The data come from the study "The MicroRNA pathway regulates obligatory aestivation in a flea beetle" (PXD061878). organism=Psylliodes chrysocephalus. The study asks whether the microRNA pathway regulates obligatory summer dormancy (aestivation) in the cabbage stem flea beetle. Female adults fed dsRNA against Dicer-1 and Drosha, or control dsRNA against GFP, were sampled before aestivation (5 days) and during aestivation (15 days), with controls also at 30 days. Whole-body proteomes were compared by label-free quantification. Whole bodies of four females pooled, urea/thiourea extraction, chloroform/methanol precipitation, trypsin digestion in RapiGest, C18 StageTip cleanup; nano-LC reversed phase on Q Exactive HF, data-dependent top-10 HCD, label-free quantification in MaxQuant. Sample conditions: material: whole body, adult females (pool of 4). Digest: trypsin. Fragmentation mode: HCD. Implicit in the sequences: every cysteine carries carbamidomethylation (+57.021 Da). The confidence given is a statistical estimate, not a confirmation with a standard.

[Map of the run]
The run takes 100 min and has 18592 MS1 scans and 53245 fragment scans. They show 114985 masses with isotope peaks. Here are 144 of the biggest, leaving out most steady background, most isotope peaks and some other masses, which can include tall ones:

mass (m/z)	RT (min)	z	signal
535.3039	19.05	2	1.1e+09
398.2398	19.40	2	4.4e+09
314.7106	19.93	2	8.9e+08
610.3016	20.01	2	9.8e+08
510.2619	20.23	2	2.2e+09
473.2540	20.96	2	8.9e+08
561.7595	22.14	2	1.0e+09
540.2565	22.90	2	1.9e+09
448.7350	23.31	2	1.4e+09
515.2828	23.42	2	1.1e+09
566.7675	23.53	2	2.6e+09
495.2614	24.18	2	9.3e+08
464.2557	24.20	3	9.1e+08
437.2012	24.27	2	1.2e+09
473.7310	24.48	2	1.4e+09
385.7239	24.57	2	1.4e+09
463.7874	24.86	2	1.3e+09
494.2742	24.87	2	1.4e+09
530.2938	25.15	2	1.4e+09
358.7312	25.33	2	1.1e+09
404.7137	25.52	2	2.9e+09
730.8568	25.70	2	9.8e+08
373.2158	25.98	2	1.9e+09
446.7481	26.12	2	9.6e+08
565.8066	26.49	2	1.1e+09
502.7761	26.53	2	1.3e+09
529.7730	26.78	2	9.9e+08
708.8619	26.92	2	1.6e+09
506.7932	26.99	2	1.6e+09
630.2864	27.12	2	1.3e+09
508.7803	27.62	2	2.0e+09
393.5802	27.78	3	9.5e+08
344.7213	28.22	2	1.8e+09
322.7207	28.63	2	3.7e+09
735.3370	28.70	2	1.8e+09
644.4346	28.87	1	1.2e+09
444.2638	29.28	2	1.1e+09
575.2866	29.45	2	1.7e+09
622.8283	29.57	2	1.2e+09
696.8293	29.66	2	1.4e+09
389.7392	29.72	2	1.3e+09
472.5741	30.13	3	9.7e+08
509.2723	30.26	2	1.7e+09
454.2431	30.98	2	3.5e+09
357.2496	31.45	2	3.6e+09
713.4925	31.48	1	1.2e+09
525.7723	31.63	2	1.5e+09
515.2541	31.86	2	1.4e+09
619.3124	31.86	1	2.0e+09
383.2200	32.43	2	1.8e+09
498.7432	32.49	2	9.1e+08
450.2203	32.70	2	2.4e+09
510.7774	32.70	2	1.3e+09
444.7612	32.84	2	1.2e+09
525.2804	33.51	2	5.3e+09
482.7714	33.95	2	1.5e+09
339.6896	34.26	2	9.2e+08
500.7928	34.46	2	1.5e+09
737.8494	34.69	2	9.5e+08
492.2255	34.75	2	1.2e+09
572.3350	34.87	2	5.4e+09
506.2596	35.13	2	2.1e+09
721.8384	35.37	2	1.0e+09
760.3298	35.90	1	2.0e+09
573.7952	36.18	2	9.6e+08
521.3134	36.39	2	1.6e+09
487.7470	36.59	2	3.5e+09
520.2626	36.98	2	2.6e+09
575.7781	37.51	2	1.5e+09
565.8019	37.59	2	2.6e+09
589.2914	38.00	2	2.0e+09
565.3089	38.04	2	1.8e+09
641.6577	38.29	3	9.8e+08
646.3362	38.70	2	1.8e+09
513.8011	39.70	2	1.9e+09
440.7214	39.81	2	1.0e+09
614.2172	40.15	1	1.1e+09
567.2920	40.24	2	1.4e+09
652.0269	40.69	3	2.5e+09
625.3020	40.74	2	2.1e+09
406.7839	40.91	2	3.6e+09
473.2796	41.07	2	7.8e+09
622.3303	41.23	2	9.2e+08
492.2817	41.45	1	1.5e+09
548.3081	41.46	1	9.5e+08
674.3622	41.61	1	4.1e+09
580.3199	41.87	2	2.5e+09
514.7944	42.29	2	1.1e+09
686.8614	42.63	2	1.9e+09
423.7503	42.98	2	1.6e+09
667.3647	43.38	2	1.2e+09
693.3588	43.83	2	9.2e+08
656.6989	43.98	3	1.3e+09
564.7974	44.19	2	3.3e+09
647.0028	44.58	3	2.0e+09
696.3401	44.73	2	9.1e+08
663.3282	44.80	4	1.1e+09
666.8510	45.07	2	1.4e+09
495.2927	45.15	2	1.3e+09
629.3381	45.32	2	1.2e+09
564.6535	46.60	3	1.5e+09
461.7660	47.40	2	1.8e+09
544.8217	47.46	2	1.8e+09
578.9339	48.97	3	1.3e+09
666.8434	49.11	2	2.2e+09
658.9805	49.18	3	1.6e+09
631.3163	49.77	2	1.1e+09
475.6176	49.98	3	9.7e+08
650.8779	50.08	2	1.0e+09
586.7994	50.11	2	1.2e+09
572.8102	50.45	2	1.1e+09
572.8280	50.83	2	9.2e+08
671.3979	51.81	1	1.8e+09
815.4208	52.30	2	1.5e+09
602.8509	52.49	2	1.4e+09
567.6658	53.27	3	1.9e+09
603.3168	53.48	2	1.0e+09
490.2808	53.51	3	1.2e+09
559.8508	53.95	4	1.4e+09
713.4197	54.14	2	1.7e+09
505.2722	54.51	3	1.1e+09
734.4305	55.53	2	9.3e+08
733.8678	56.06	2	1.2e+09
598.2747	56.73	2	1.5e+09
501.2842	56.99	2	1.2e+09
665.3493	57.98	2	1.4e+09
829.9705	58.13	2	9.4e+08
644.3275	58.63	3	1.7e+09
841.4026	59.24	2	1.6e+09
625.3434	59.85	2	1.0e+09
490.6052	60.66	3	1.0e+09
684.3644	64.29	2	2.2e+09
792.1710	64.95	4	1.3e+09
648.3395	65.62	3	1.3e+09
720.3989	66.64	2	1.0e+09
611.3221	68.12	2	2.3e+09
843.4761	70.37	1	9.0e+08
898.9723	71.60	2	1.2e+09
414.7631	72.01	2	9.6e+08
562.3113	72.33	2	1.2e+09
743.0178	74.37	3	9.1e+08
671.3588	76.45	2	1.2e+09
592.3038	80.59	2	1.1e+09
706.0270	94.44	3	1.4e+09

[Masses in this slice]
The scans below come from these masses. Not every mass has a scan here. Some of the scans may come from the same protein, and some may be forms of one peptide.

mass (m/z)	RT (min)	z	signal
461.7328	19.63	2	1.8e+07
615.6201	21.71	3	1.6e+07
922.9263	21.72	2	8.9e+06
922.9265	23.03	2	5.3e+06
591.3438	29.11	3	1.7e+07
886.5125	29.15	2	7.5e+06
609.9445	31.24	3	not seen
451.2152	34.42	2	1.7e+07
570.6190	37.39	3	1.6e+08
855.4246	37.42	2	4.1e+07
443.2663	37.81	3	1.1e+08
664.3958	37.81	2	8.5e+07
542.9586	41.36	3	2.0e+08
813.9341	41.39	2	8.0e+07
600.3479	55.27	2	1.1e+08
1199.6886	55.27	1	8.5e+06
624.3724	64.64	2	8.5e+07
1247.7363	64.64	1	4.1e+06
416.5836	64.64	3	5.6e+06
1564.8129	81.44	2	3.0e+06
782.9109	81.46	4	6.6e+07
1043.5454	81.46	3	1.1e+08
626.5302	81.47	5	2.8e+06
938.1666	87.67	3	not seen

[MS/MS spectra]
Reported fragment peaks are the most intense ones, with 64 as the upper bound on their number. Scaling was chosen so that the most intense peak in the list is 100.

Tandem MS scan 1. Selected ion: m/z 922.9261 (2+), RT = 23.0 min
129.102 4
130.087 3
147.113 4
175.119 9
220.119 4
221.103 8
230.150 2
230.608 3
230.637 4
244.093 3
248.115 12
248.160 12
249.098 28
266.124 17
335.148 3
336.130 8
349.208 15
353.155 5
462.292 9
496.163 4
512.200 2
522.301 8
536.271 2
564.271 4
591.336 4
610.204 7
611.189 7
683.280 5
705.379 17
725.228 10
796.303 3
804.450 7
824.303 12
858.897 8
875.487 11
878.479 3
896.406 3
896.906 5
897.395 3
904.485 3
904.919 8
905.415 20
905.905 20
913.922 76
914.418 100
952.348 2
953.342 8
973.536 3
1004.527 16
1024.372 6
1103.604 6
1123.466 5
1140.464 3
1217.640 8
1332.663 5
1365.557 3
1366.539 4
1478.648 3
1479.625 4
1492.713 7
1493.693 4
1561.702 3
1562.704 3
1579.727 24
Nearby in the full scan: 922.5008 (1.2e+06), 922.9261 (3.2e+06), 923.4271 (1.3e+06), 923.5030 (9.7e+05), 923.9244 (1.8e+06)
Peptide: QHSCDNVEAVNEITTK
Probability: 99%
Also possible: none close
Matched peaks: y1 +K = 147.113, y2 +T = 248.160, y3 +T = 349.208, y4 +I = 462.292, y5 +E = 591.336, y6 +N = 705.379, y7 +V = 804.450, y8 +A = 875.487, y9 +E = 1004.527, y10 +V = 1103.604, y11 +N = 1217.640, y12 +D = 1332.663, y13 +C = 1492.713, y14 +S = 1579.727, y15(2+) +H = 858.897, b2 +QH = 266.124, b3 +S = 353.155, b10 = 1140.464, y1-H2O = 129.102, y1-NH3 = 130.087, y2-H2O = 230.150, y14-H2O = 1561.702, y14-NH3 = 1562.704, b2-H2O = 248.115, b2-NH3 = 249.098, b3-H2O = 335.148, b3-NH3 = 336.130, b4-NH3 = 496.163, b5-H2O = 610.204, b5-NH3 = 611.189, b6-NH3 = 725.228, b7-NH3 = 824.303, b8-H2O = 952.348, b8-NH3 = 953.342, b9-NH3 = 1024.372, b9-H2O(2+) = 512.200, b12-H2O = 1365.557, b12-NH3 = 1366.539, b12-H2O(2+) = 683.280, b13-H2O = 1478.648, b13-NH3 = 1479.625, prec-H2O(2+) = 913.922, prec-NH3(2+) = 914.418, internal NE = 244.093

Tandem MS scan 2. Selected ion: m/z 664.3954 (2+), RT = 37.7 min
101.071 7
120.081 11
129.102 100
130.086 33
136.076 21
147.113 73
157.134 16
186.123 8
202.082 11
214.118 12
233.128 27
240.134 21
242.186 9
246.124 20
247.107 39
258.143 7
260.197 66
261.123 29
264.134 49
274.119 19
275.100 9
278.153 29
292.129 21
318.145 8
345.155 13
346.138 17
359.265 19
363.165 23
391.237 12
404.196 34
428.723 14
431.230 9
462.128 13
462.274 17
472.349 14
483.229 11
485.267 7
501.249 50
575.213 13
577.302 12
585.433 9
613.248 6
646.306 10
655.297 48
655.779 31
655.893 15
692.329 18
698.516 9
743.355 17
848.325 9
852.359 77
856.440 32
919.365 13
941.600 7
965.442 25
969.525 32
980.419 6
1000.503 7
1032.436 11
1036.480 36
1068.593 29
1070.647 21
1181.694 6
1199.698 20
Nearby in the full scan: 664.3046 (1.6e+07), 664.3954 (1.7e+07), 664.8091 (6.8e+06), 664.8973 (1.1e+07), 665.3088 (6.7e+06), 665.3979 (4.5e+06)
Peptide: KEENEIILVLK
Probability: 99%
Also possible: none close
Matched peaks: y1 +K = 147.113, y2 +L = 260.197, y3 +V = 359.265, y4 +L = 472.349, y5 +I = 585.433, y6 +I = 698.516, y8 +NE = 941.600, y9 +E = 1070.647, y10 +E = 1199.698, b2 +KE = 258.143, b6 = 743.355, b7 +I = 856.440, b7(2+) = 428.723, b8 +L = 969.525, b8(2+) = 485.267, b9 +V = 1068.593, y1-H2O = 129.102, y1-NH3 = 130.086, y2-H2O = 242.186, b2-H2O = 240.134, b5-NH3 = 613.248
Likely co-fragmented peptide: QYAICDDALMK/2 at m/z 664.30, with y2 = 278.153, b2 = 292.129, b3 = 363.165, y3 = 391.237, y4 = 462.274, y5 = 577.302, y6 = 692.329, y7 = 852.359, y8 = 965.442, y9 = 1036.480

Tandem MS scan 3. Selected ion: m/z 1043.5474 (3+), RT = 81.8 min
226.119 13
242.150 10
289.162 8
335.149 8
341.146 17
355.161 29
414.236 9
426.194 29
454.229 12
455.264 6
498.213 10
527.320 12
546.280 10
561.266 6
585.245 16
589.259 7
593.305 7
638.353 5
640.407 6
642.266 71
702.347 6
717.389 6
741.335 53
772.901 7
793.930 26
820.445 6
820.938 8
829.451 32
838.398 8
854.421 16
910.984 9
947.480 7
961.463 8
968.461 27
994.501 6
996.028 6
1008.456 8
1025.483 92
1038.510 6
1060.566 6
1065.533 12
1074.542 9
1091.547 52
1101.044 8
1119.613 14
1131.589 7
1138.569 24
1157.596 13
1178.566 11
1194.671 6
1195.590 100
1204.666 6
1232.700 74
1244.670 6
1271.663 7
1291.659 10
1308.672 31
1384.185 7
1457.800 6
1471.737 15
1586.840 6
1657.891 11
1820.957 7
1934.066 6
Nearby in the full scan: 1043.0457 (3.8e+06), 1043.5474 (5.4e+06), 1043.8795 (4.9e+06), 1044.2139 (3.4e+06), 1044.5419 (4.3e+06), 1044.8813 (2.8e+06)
Peptide: TAIQLLNLHDLPQEAYLGIGNLVGSYCR
Probability: 99%
Also possible: none close
Matched peaks: y2 +CR = 335.149, y3 +Y = 498.213, y4 +S = 585.245, y5 +G = 642.266, y6 +V = 741.335, y7 +L = 854.421, y8 +N = 968.461, y9 +G = 1025.483, y10 +I = 1138.569, y11 +G = 1195.590, y12 +L = 1308.672, y13 +Y = 1471.737, b4 = 414.236, b5 +L = 527.320, b6 +L = 640.407, b10 = 1119.613, b11 +L = 1232.700, b13 +PQ = 1457.800, b14(2+) +E = 793.930, b15 +A = 1657.891, b15(2+) = 829.451, b16 +Y = 1820.957, b16(2+) = 910.984, b18(2+) +LG = 996.028, y9-NH3 = 1008.456, y11-NH3 = 1178.566, b15-H2O(2+) = 820.445, b15-NH3(2+) = 820.938, internal PQ = 226.119, internal IQ = 242.150, internal PQE = 355.161, internal DLPQ = 454.229, internal PQEAY = 589.259, internal PQEAYL = 702.347

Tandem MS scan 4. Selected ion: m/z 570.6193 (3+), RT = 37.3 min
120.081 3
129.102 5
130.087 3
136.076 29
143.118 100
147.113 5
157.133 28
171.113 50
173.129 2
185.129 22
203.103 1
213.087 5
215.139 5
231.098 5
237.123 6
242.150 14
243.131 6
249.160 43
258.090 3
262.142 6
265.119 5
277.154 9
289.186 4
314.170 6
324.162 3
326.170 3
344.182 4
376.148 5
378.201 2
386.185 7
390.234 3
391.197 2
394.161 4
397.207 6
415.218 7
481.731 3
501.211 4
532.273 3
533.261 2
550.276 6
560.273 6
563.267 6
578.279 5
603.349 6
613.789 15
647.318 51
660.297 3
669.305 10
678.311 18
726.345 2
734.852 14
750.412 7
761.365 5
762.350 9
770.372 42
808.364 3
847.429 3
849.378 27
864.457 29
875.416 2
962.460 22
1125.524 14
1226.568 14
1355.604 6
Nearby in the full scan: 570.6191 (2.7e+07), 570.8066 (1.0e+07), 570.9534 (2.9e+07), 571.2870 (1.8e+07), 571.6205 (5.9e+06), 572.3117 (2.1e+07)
Peptide: AVALETYLSDPCKDK
Probability: 99%
Also possible: none close
Matched peaks: y1 +K = 147.113, y2 +D = 262.142, y3 +K = 390.234, y5 +PC = 647.318, y5(2+) = 324.162, y6 +D = 762.350, y7 +S = 849.378, y8 +L = 962.460, y8(2+) = 481.731, y9 +Y = 1125.524, y9(2+) = 563.267, y10 +T = 1226.568, y10(2+) = 613.789, y11 +E = 1355.604, y11(2+) = 678.311, y12(2+) +L = 734.852, y13(2+) +A = 770.372, b2 +AV = 171.113, b3 +A = 242.150, y1-H2O = 129.102, y1-NH3 = 130.087, y11-H2O(2+) = 669.305, y12-NH3(2+) = 726.345, y13-H2O(2+) = 761.365, a2 = 143.118, internal AL-CO = 157.133, internal AL = 185.129, internal ET-CO = 203.103, internal DP = 213.087, internal LE-CO = 215.139, internal ET = 231.098, internal TY-CO = 237.123, internal LE = 243.131, internal YL-CO = 249.160, internal PC = 258.090, internal TY = 265.119, internal YL = 277.154, internal ALE = 314.170, internal LET-H2O = 326.170, internal LET = 344.182, internal ETY-H2O = 376.148, internal TYL = 378.201, internal PCK = 386.185, internal ETY = 394.161, internal ALET = 415.218, internal DPCK = 501.211, immonium Y = 136.076

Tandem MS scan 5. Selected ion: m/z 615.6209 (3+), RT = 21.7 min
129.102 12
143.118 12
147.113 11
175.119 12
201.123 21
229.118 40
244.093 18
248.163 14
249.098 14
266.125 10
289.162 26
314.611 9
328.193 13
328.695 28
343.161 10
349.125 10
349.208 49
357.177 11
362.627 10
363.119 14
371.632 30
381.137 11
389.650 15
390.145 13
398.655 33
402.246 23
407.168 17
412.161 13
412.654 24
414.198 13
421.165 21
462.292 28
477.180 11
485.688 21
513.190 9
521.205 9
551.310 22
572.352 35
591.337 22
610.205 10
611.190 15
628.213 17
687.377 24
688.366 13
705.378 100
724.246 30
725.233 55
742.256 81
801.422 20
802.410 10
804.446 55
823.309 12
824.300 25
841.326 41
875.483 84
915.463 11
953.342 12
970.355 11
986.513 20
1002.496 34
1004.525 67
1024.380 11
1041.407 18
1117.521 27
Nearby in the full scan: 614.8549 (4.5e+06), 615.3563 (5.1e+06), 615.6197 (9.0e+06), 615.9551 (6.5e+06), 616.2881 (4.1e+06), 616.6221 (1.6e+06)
The same neutral mass as scan 1, at another charge. Shared peaks include scan 1's y2, y3, y4, y5, y6, y7, y8 and y9.
Peptide: QHSCDNVEAVNEITTK
Probability: 99%
Also possible: none close
Matched peaks: y1 +K = 147.113, y2 +T = 248.163, y3 +T = 349.208, y4 +I = 462.292, y5 +E = 591.337, y6 +N = 705.378, y7 +V = 804.446, y8 +A = 875.483, y9 +E = 1004.525, b2 +QH = 266.125, b4 +SC = 513.190, b5 +D = 628.213, b5(2+) = 314.611, b6 +N = 742.256, b6(2+) = 371.632, b7 +V = 841.326, b7(2+) = 421.165, b8(2+) +E = 485.688, b9 +A = 1041.407, b9(2+) = 521.205, y1-H2O = 129.102, y9-H2O = 986.513, b2-NH3 = 249.098, b5-H2O = 610.205, b5-NH3 = 611.190, b6-H2O = 724.246, b6-NH3 = 725.233, b6-H2O(2+) = 362.627, b6-NH3(2+) = 363.119, b7-H2O = 823.309, b7-NH3 = 824.300, b7-H2O(2+) = 412.161, b7-NH3(2+) = 412.654, b8-NH3 = 953.342, b9-NH3 = 1024.380, internal VE-CO = 201.123, internal VE = 229.118, internal NE = 244.093, internal NVE = 343.161, internal NEI = 357.177, internal NVEA = 414.198

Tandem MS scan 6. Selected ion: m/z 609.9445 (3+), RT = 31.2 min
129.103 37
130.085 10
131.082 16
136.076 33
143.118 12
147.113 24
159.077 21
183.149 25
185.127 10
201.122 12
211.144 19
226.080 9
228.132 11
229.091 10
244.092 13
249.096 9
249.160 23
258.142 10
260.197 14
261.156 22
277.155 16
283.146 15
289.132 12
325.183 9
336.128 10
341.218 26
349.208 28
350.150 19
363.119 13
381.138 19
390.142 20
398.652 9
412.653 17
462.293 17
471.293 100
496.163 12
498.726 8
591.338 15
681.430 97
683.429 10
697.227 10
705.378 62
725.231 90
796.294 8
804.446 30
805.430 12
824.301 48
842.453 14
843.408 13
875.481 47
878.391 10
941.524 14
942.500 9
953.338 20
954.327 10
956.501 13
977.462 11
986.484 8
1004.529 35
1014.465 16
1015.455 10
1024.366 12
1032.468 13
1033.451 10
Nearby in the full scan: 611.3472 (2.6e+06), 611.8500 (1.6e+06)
Against scan 1, this peptide measures about 17.03 Da lighter. The peaks in common include scan 1's y1, y3, y4, y5, y6, y7, y8 and y9. Shifted by that mass: that scan's b2 to 249.096, b3 to 336.128.
Peptide: [Gln->pyro-Glu]-QHSCDNVEAVNEITTK
Probability: 99%
Also possible: none close
Matched peaks: y1 +K = 147.113, y3 +TT = 349.208, y4 +I = 462.293, y5 +E = 591.338, y6 +N = 705.378, y7 +V = 804.446, y8 +A = 875.481, y9 +E = 1004.529, b2 +[Gln->pyro-Glu]-QH = 249.096, b3 +S = 336.128, b4 +C = 496.163, b6 +DN = 725.231, b6(2+) = 363.119, b7 +V = 824.301, b7(2+) = 412.653, b8 +E = 953.338, b9 +A = 1024.366, y1-H2O = 129.103, y1-NH3 = 130.085

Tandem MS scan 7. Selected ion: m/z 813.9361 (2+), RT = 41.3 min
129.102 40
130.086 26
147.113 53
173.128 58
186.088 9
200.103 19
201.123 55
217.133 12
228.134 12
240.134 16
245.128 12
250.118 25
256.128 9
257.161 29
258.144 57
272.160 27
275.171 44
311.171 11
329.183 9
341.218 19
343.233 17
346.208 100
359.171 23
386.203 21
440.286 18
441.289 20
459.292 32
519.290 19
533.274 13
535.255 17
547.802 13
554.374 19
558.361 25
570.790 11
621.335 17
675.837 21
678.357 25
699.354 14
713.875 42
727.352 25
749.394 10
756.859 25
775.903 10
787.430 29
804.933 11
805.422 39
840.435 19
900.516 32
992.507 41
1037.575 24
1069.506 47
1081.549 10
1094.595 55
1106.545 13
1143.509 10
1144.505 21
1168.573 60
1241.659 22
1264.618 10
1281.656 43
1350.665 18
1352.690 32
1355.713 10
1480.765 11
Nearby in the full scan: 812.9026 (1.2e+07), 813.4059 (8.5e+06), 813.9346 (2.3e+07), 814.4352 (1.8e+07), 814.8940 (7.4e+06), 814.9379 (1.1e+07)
Peptide: SLANFGHLNDVIAQK
Probability: 99%
Also possible: none close
Matched peaks: y1 +K = 147.113, y2 +Q = 275.171, y3 +A = 346.208, y4 +I = 459.292, y5 +V = 558.361, y7 +ND = 787.430, y8 +L = 900.516, y9 +H = 1037.575, y9(2+) = 519.290, y10 +G = 1094.595, y10(2+) = 547.802, y11 +F = 1241.659, y11(2+) = 621.335, y12 +N = 1355.713, y12(2+) = 678.357, y13(2+) +A = 713.875, b2 +SL = 201.123, b3 +A = 272.160, b4 +N = 386.203, b5 +F = 533.274, b7 +GH = 727.352, b8 +L = 840.435, b10 +ND = 1069.506, b10(2+) = 535.255, b11 +V = 1168.573, b12 +I = 1281.656, b13 +A = 1352.690, b14 +Q = 1480.765, y1-H2O = 129.102, y1-NH3 = 130.086, y2-H2O = 257.161, y2-NH3 = 258.144, y3-NH3 = 329.183, a2 = 173.128, a7 = 699.354, prec-H2O(2+) = 804.933, prec-NH3(2+) = 805.422, internal AN = 186.088, internal AQ = 200.103, internal LN = 228.134

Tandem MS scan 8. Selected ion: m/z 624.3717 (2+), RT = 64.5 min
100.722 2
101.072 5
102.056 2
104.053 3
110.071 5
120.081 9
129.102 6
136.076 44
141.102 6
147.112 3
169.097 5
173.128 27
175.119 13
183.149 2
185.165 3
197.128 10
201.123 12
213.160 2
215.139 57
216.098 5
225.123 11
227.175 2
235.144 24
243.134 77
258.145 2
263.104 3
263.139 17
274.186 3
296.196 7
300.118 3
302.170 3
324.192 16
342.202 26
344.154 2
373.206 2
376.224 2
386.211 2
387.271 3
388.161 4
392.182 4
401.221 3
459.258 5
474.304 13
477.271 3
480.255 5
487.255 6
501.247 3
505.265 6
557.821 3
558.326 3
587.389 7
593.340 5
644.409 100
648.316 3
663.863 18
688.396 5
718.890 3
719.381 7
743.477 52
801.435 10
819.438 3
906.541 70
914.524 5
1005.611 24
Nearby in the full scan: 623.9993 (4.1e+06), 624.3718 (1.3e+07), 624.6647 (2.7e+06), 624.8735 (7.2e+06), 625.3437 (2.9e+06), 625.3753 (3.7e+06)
Peptide: ELVYVGLSLVR
Probability: 99%
Also possible: none close
Matched peaks: y1 +R = 175.119, y2 +V = 274.186, y3 +L = 387.271, y4 +S = 474.304, y5 +L = 587.389, y6 +G = 644.409, y7 +V = 743.477, y8 +Y = 906.541, y9 +V = 1005.611, b2 +EL = 243.134, b3 +V = 342.202, b4 +Y = 505.265, b2-H2O = 225.123, b3-H2O = 324.192, b4-H2O = 487.255, a1 = 102.056, a2 = 215.139, a4 = 477.271, internal LS-CO = 173.128, internal LV-CO = 185.165, internal LS = 201.123, internal LV = 213.160, internal VY-CO = 235.144, internal GLS = 258.145, internal VY = 263.139, internal LVY = 376.224, immonium Y = 136.076

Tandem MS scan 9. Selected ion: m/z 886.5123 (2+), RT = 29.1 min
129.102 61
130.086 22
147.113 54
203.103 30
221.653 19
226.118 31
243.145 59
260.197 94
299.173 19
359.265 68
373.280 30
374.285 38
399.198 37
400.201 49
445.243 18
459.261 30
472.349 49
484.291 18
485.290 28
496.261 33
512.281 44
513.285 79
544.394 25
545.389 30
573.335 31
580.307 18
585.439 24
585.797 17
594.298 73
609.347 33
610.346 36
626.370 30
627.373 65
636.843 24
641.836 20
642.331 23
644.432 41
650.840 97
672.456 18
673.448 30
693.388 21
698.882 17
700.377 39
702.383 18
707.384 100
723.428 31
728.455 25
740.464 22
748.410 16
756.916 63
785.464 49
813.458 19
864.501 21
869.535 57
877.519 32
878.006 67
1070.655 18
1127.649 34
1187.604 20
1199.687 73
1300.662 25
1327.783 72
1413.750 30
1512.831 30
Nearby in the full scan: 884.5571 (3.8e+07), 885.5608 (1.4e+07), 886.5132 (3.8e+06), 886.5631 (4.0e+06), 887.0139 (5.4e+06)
Against scan 2, this peptide measures about 444.23 Da heavier. Recurring here: scan 2's y1, y2, y3, y4, y5 and y10. Shifted by that mass, divided by the ion's charge: scan 2's b2 to 702.383 (b6 here), b7(2+) to 650.840 (b11(2+) here), b8 to 1413.750 (b12 here), b8(2+) to 707.384 (b12(2+) here), b9 to 1512.831 (b13 here).
Peptide: TTNKKEENEIILVLK
Probability: 99%
Also possible: none close
Matched peaks: y1 +K = 147.113, y2 +L = 260.197, y3 +V = 359.265, y4 +L = 472.349, y5 +I = 585.439, y10 = 1199.687, y11 +K = 1327.783, y13(2+) +NK = 785.464, b2 +TT = 203.103, b4 +NK = 445.243, b5 +K = 573.335, b6 +E = 702.383, b10(2+) = 594.298, b11(2+) +I = 650.840, b12 +L = 1413.750, b12(2+) = 707.384, b13 +V = 1512.831, b13(2+) = 756.916, b14(2+) +L = 813.458, y1-H2O = 129.102, y1-NH3 = 130.086, b11-H2O(2+) = 641.836, b11-NH3(2+) = 642.331, b13-NH3(2+) = 748.410, prec-NH3(2+) = 878.006, internal NK = 243.145

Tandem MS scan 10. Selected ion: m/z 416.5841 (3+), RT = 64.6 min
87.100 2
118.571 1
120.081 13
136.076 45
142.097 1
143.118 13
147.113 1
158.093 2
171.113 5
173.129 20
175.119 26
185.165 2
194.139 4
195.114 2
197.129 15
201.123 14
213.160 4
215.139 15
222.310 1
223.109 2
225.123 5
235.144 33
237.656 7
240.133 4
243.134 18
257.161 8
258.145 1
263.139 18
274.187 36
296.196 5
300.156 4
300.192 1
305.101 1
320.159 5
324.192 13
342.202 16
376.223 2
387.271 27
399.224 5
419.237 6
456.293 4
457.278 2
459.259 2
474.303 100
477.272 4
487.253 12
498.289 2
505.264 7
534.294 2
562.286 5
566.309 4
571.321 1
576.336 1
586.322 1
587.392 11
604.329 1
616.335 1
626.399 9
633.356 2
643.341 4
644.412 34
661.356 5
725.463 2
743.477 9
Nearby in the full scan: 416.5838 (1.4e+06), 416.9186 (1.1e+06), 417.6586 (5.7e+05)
Same neutral mass as scan 8, in a different charge state and at about the same time. Recurring here: scan 8's b4, y1, y2, y3, y4, y5, y6 and y7.
Peptide: ELVYVGLSLVR
Probability: 99%
Also possible: none close
Matched peaks: y1 +R = 175.119, y2 +V = 274.187, y3 +L = 387.271, y3(2+) = 194.139, y4 +S = 474.303, y4(2+) = 237.656, y5 +L = 587.392, y6 +G = 644.412, y7 +V = 743.477, b2 +EL = 243.134, b3 +V = 342.202, b4 +Y = 505.264, b5 +V = 604.329, b6 +G = 661.356, y1-NH3 = 158.093, y2-NH3 = 257.161, y4-H2O = 456.293, y4-NH3 = 457.278, y6-H2O = 626.399, y7-H2O = 725.463, b2-H2O = 225.123, b3-H2O = 324.192, b4-H2O = 487.253, b5-H2O = 586.322, b6-H2O = 643.341, a2 = 215.139, a4 = 477.272, a5 = 576.336, a6 = 633.356, internal GL-CO = 143.118, internal GL = 171.113, internal LS-CO = 173.129, internal LV-CO = 185.165, internal LS = 201.123, internal LV = 213.160, internal VY-CO = 235.144, internal GLS-H2O = 240.133, internal GLS = 258.145, internal VY = 263.139, internal SLV = 300.192, internal YVG = 320.159, internal LVY = 376.223, immonium Y = 136.076

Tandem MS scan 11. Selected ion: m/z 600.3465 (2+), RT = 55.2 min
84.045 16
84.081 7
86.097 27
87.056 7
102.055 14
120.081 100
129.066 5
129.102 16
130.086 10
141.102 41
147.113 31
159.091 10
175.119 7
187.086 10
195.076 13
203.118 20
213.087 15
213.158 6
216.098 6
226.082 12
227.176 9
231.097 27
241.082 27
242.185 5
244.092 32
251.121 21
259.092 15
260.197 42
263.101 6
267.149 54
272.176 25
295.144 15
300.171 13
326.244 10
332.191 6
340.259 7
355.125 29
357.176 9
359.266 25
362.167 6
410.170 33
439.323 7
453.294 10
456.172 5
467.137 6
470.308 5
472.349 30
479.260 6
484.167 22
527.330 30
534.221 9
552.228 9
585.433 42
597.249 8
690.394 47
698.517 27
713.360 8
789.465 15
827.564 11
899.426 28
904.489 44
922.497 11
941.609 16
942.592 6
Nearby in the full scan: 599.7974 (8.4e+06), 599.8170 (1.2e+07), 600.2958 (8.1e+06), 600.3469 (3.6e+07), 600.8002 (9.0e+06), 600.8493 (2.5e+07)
Against scan 2, the neutral mass is about 128.10 Da lighter. Shared peaks include that scan's y1, y2, y3, y4, y5, y6 and y8.
Peptide: EENEIILVLK
Probability: 99%
Also possible: none close
Matched peaks: y1 +K = 147.113, y2 +L = 260.197, y3 +V = 359.266, y4 +L = 472.349, y5 +I = 585.433, y6 +I = 698.517, y7 +E = 827.564, y8 +N = 941.609, b2 +EE = 259.092, y1-H2O = 129.102, y1-NH3 = 130.086, y2-H2O = 242.185, b2-H2O = 241.082, b3-H2O = 355.125, b4-H2O = 484.167, b5-H2O = 597.249, b8-H2O = 922.497, a1 = 102.055, a2 = 231.097, internal ILV = 326.244, internal IIL = 340.259, internal NEI = 357.176, immonium E-H2O = 84.045, immonium K-NH3 = 84.081, immonium L/I = 86.097, immonium N = 87.056
Likely co-fragmented peptide: FFDVYGPVVR/2 at m/z 599.82, with y1 = 175.119, b2 = 295.144, b3 = 410.170, y4 = 470.308, y5 = 527.330, y6 = 690.394, y7 = 789.465, y8 = 904.489

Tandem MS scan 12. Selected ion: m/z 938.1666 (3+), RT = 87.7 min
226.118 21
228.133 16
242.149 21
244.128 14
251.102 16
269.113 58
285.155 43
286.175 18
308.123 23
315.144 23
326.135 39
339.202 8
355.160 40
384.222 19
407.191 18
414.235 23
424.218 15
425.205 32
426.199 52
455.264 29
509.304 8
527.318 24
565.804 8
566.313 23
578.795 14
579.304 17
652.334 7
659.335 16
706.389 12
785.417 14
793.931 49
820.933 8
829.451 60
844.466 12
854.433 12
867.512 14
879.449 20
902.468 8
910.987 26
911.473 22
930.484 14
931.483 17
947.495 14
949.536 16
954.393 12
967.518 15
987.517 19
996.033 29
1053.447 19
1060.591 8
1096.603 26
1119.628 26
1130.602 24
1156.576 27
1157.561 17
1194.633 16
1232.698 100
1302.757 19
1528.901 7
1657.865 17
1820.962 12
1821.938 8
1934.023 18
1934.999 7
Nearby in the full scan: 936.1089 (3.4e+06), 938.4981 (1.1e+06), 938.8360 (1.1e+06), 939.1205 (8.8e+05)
Relative to scan 3, the neutral mass is about 316.14 Da lighter. Shared peaks include that scan's b10, b11, b14(2+), b15, b15(2+), b16, b16(2+) and b18(2+). Shifted by that mass: scan 3's y8 to 652.334 (y6 here), y11 to 879.449 (y9 here).
Peptide: TAIQLLNLHDLPQEAYLGIGNLVGSY
Probability: 99%
Also possible: none close
Matched peaks: y2 +SY = 269.113, y3 +G = 326.135, y4 +V = 425.205, y6 +NL = 652.334, y9 +GIG = 879.449, b3 +TAI = 286.175, b4 +Q = 414.235, b5 +L = 527.318, b10 = 1119.628, b11 +L = 1232.698, b14(2+) +PQE = 793.931, b15 +A = 1657.865, b15(2+) = 829.451, b16 +Y = 1820.962, b16(2+) = 910.987, b17 +L = 1934.023, b17(2+) = 967.518, b18(2+) +G = 996.033, b22(2+) = 1194.633, y2-H2O = 251.102, y3-H2O = 308.123, y4-H2O = 407.191, b5-H2O = 509.304, b14-NH3(2+) = 785.417, b15-NH3(2+) = 820.933, b16-NH3(2+) = 902.468, b18-NH3(2+) = 987.517, internal PQ = 226.118, internal LN = 228.133, internal IQ = 242.149, internal VGS = 244.128, internal IGN = 285.155, internal LPQ = 339.202, internal PQE = 355.160, internal GNLV = 384.222, internal PQEA = 426.199

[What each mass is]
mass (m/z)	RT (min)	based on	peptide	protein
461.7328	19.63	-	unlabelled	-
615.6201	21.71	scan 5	QHSCDNVEAVNEITTK	Apolipophorin (A0A9P0CET2)
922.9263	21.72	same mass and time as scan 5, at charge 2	QHSCDNVEAVNEITTK	Apolipophorin (A0A9P0CET2)
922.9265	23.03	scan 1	QHSCDNVEAVNEITTK	Apolipophorin (A0A9P0CET2)
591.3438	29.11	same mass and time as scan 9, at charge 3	TTNKKEENEIILVLK	Apolipophorin (A0A9P0CET2)
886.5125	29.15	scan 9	TTNKKEENEIILVLK	Apolipophorin (A0A9P0CET2)
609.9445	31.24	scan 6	[Gln->pyro-Glu]-QHSCDNVEAVNEITTK	Apolipophorin (A0A9P0CET2)
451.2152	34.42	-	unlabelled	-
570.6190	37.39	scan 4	AVALETYLSDPCKDK	Apolipophorin (A0A9P0CET2)
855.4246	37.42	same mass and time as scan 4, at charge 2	AVALETYLSDPCKDK	Apolipophorin (A0A9P0CET2)
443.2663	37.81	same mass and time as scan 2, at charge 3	KEENEIILVLK	Apolipophorin (A0A9P0CET2)
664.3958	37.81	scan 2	KEENEIILVLK	Apolipophorin (A0A9P0CET2)
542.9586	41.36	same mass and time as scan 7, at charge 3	SLANFGHLNDVIAQK	Apolipophorin (A0A9P0CET2)
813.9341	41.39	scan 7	SLANFGHLNDVIAQK	Apolipophorin (A0A9P0CET2)
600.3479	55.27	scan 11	EENEIILVLK	Apolipophorin (A0A9P0CET2)
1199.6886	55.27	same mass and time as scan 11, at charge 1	EENEIILVLK	Apolipophorin (A0A9P0CET2)
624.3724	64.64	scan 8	ELVYVGLSLVR	Apolipophorin (A0A9P0CET2)
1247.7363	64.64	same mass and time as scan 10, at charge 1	ELVYVGLSLVR	Apolipophorin (A0A9P0CET2)
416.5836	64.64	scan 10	ELVYVGLSLVR	Apolipophorin (A0A9P0CET2)
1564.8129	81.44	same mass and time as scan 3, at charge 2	TAIQLLNLHDLPQEAYLGIGNLVGSYCR	Apolipophorin (A0A9P0CET2)
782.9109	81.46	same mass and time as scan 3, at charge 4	TAIQLLNLHDLPQEAYLGIGNLVGSYCR	Apolipophorin (A0A9P0CET2)
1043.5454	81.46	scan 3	TAIQLLNLHDLPQEAYLGIGNLVGSYCR	Apolipophorin (A0A9P0CET2)
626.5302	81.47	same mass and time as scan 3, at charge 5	TAIQLLNLHDLPQEAYLGIGNLVGSYCR	Apolipophorin (A0A9P0CET2)
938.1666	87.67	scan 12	TAIQLLNLHDLPQEAYLGIGNLVGSY	Apolipophorin (A0A9P0CET2)

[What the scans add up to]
- Scans 1, 2, 3, 4, 5, 6, 7, 8, 9, 10, 11 and 12: 9 peptides of Apolipophorin (PSYICH_LOCUS3168, A0A9P0CET2). These scans cover residues 387-397, 406-449, 459-488 and 504-518 of its 3356 residues.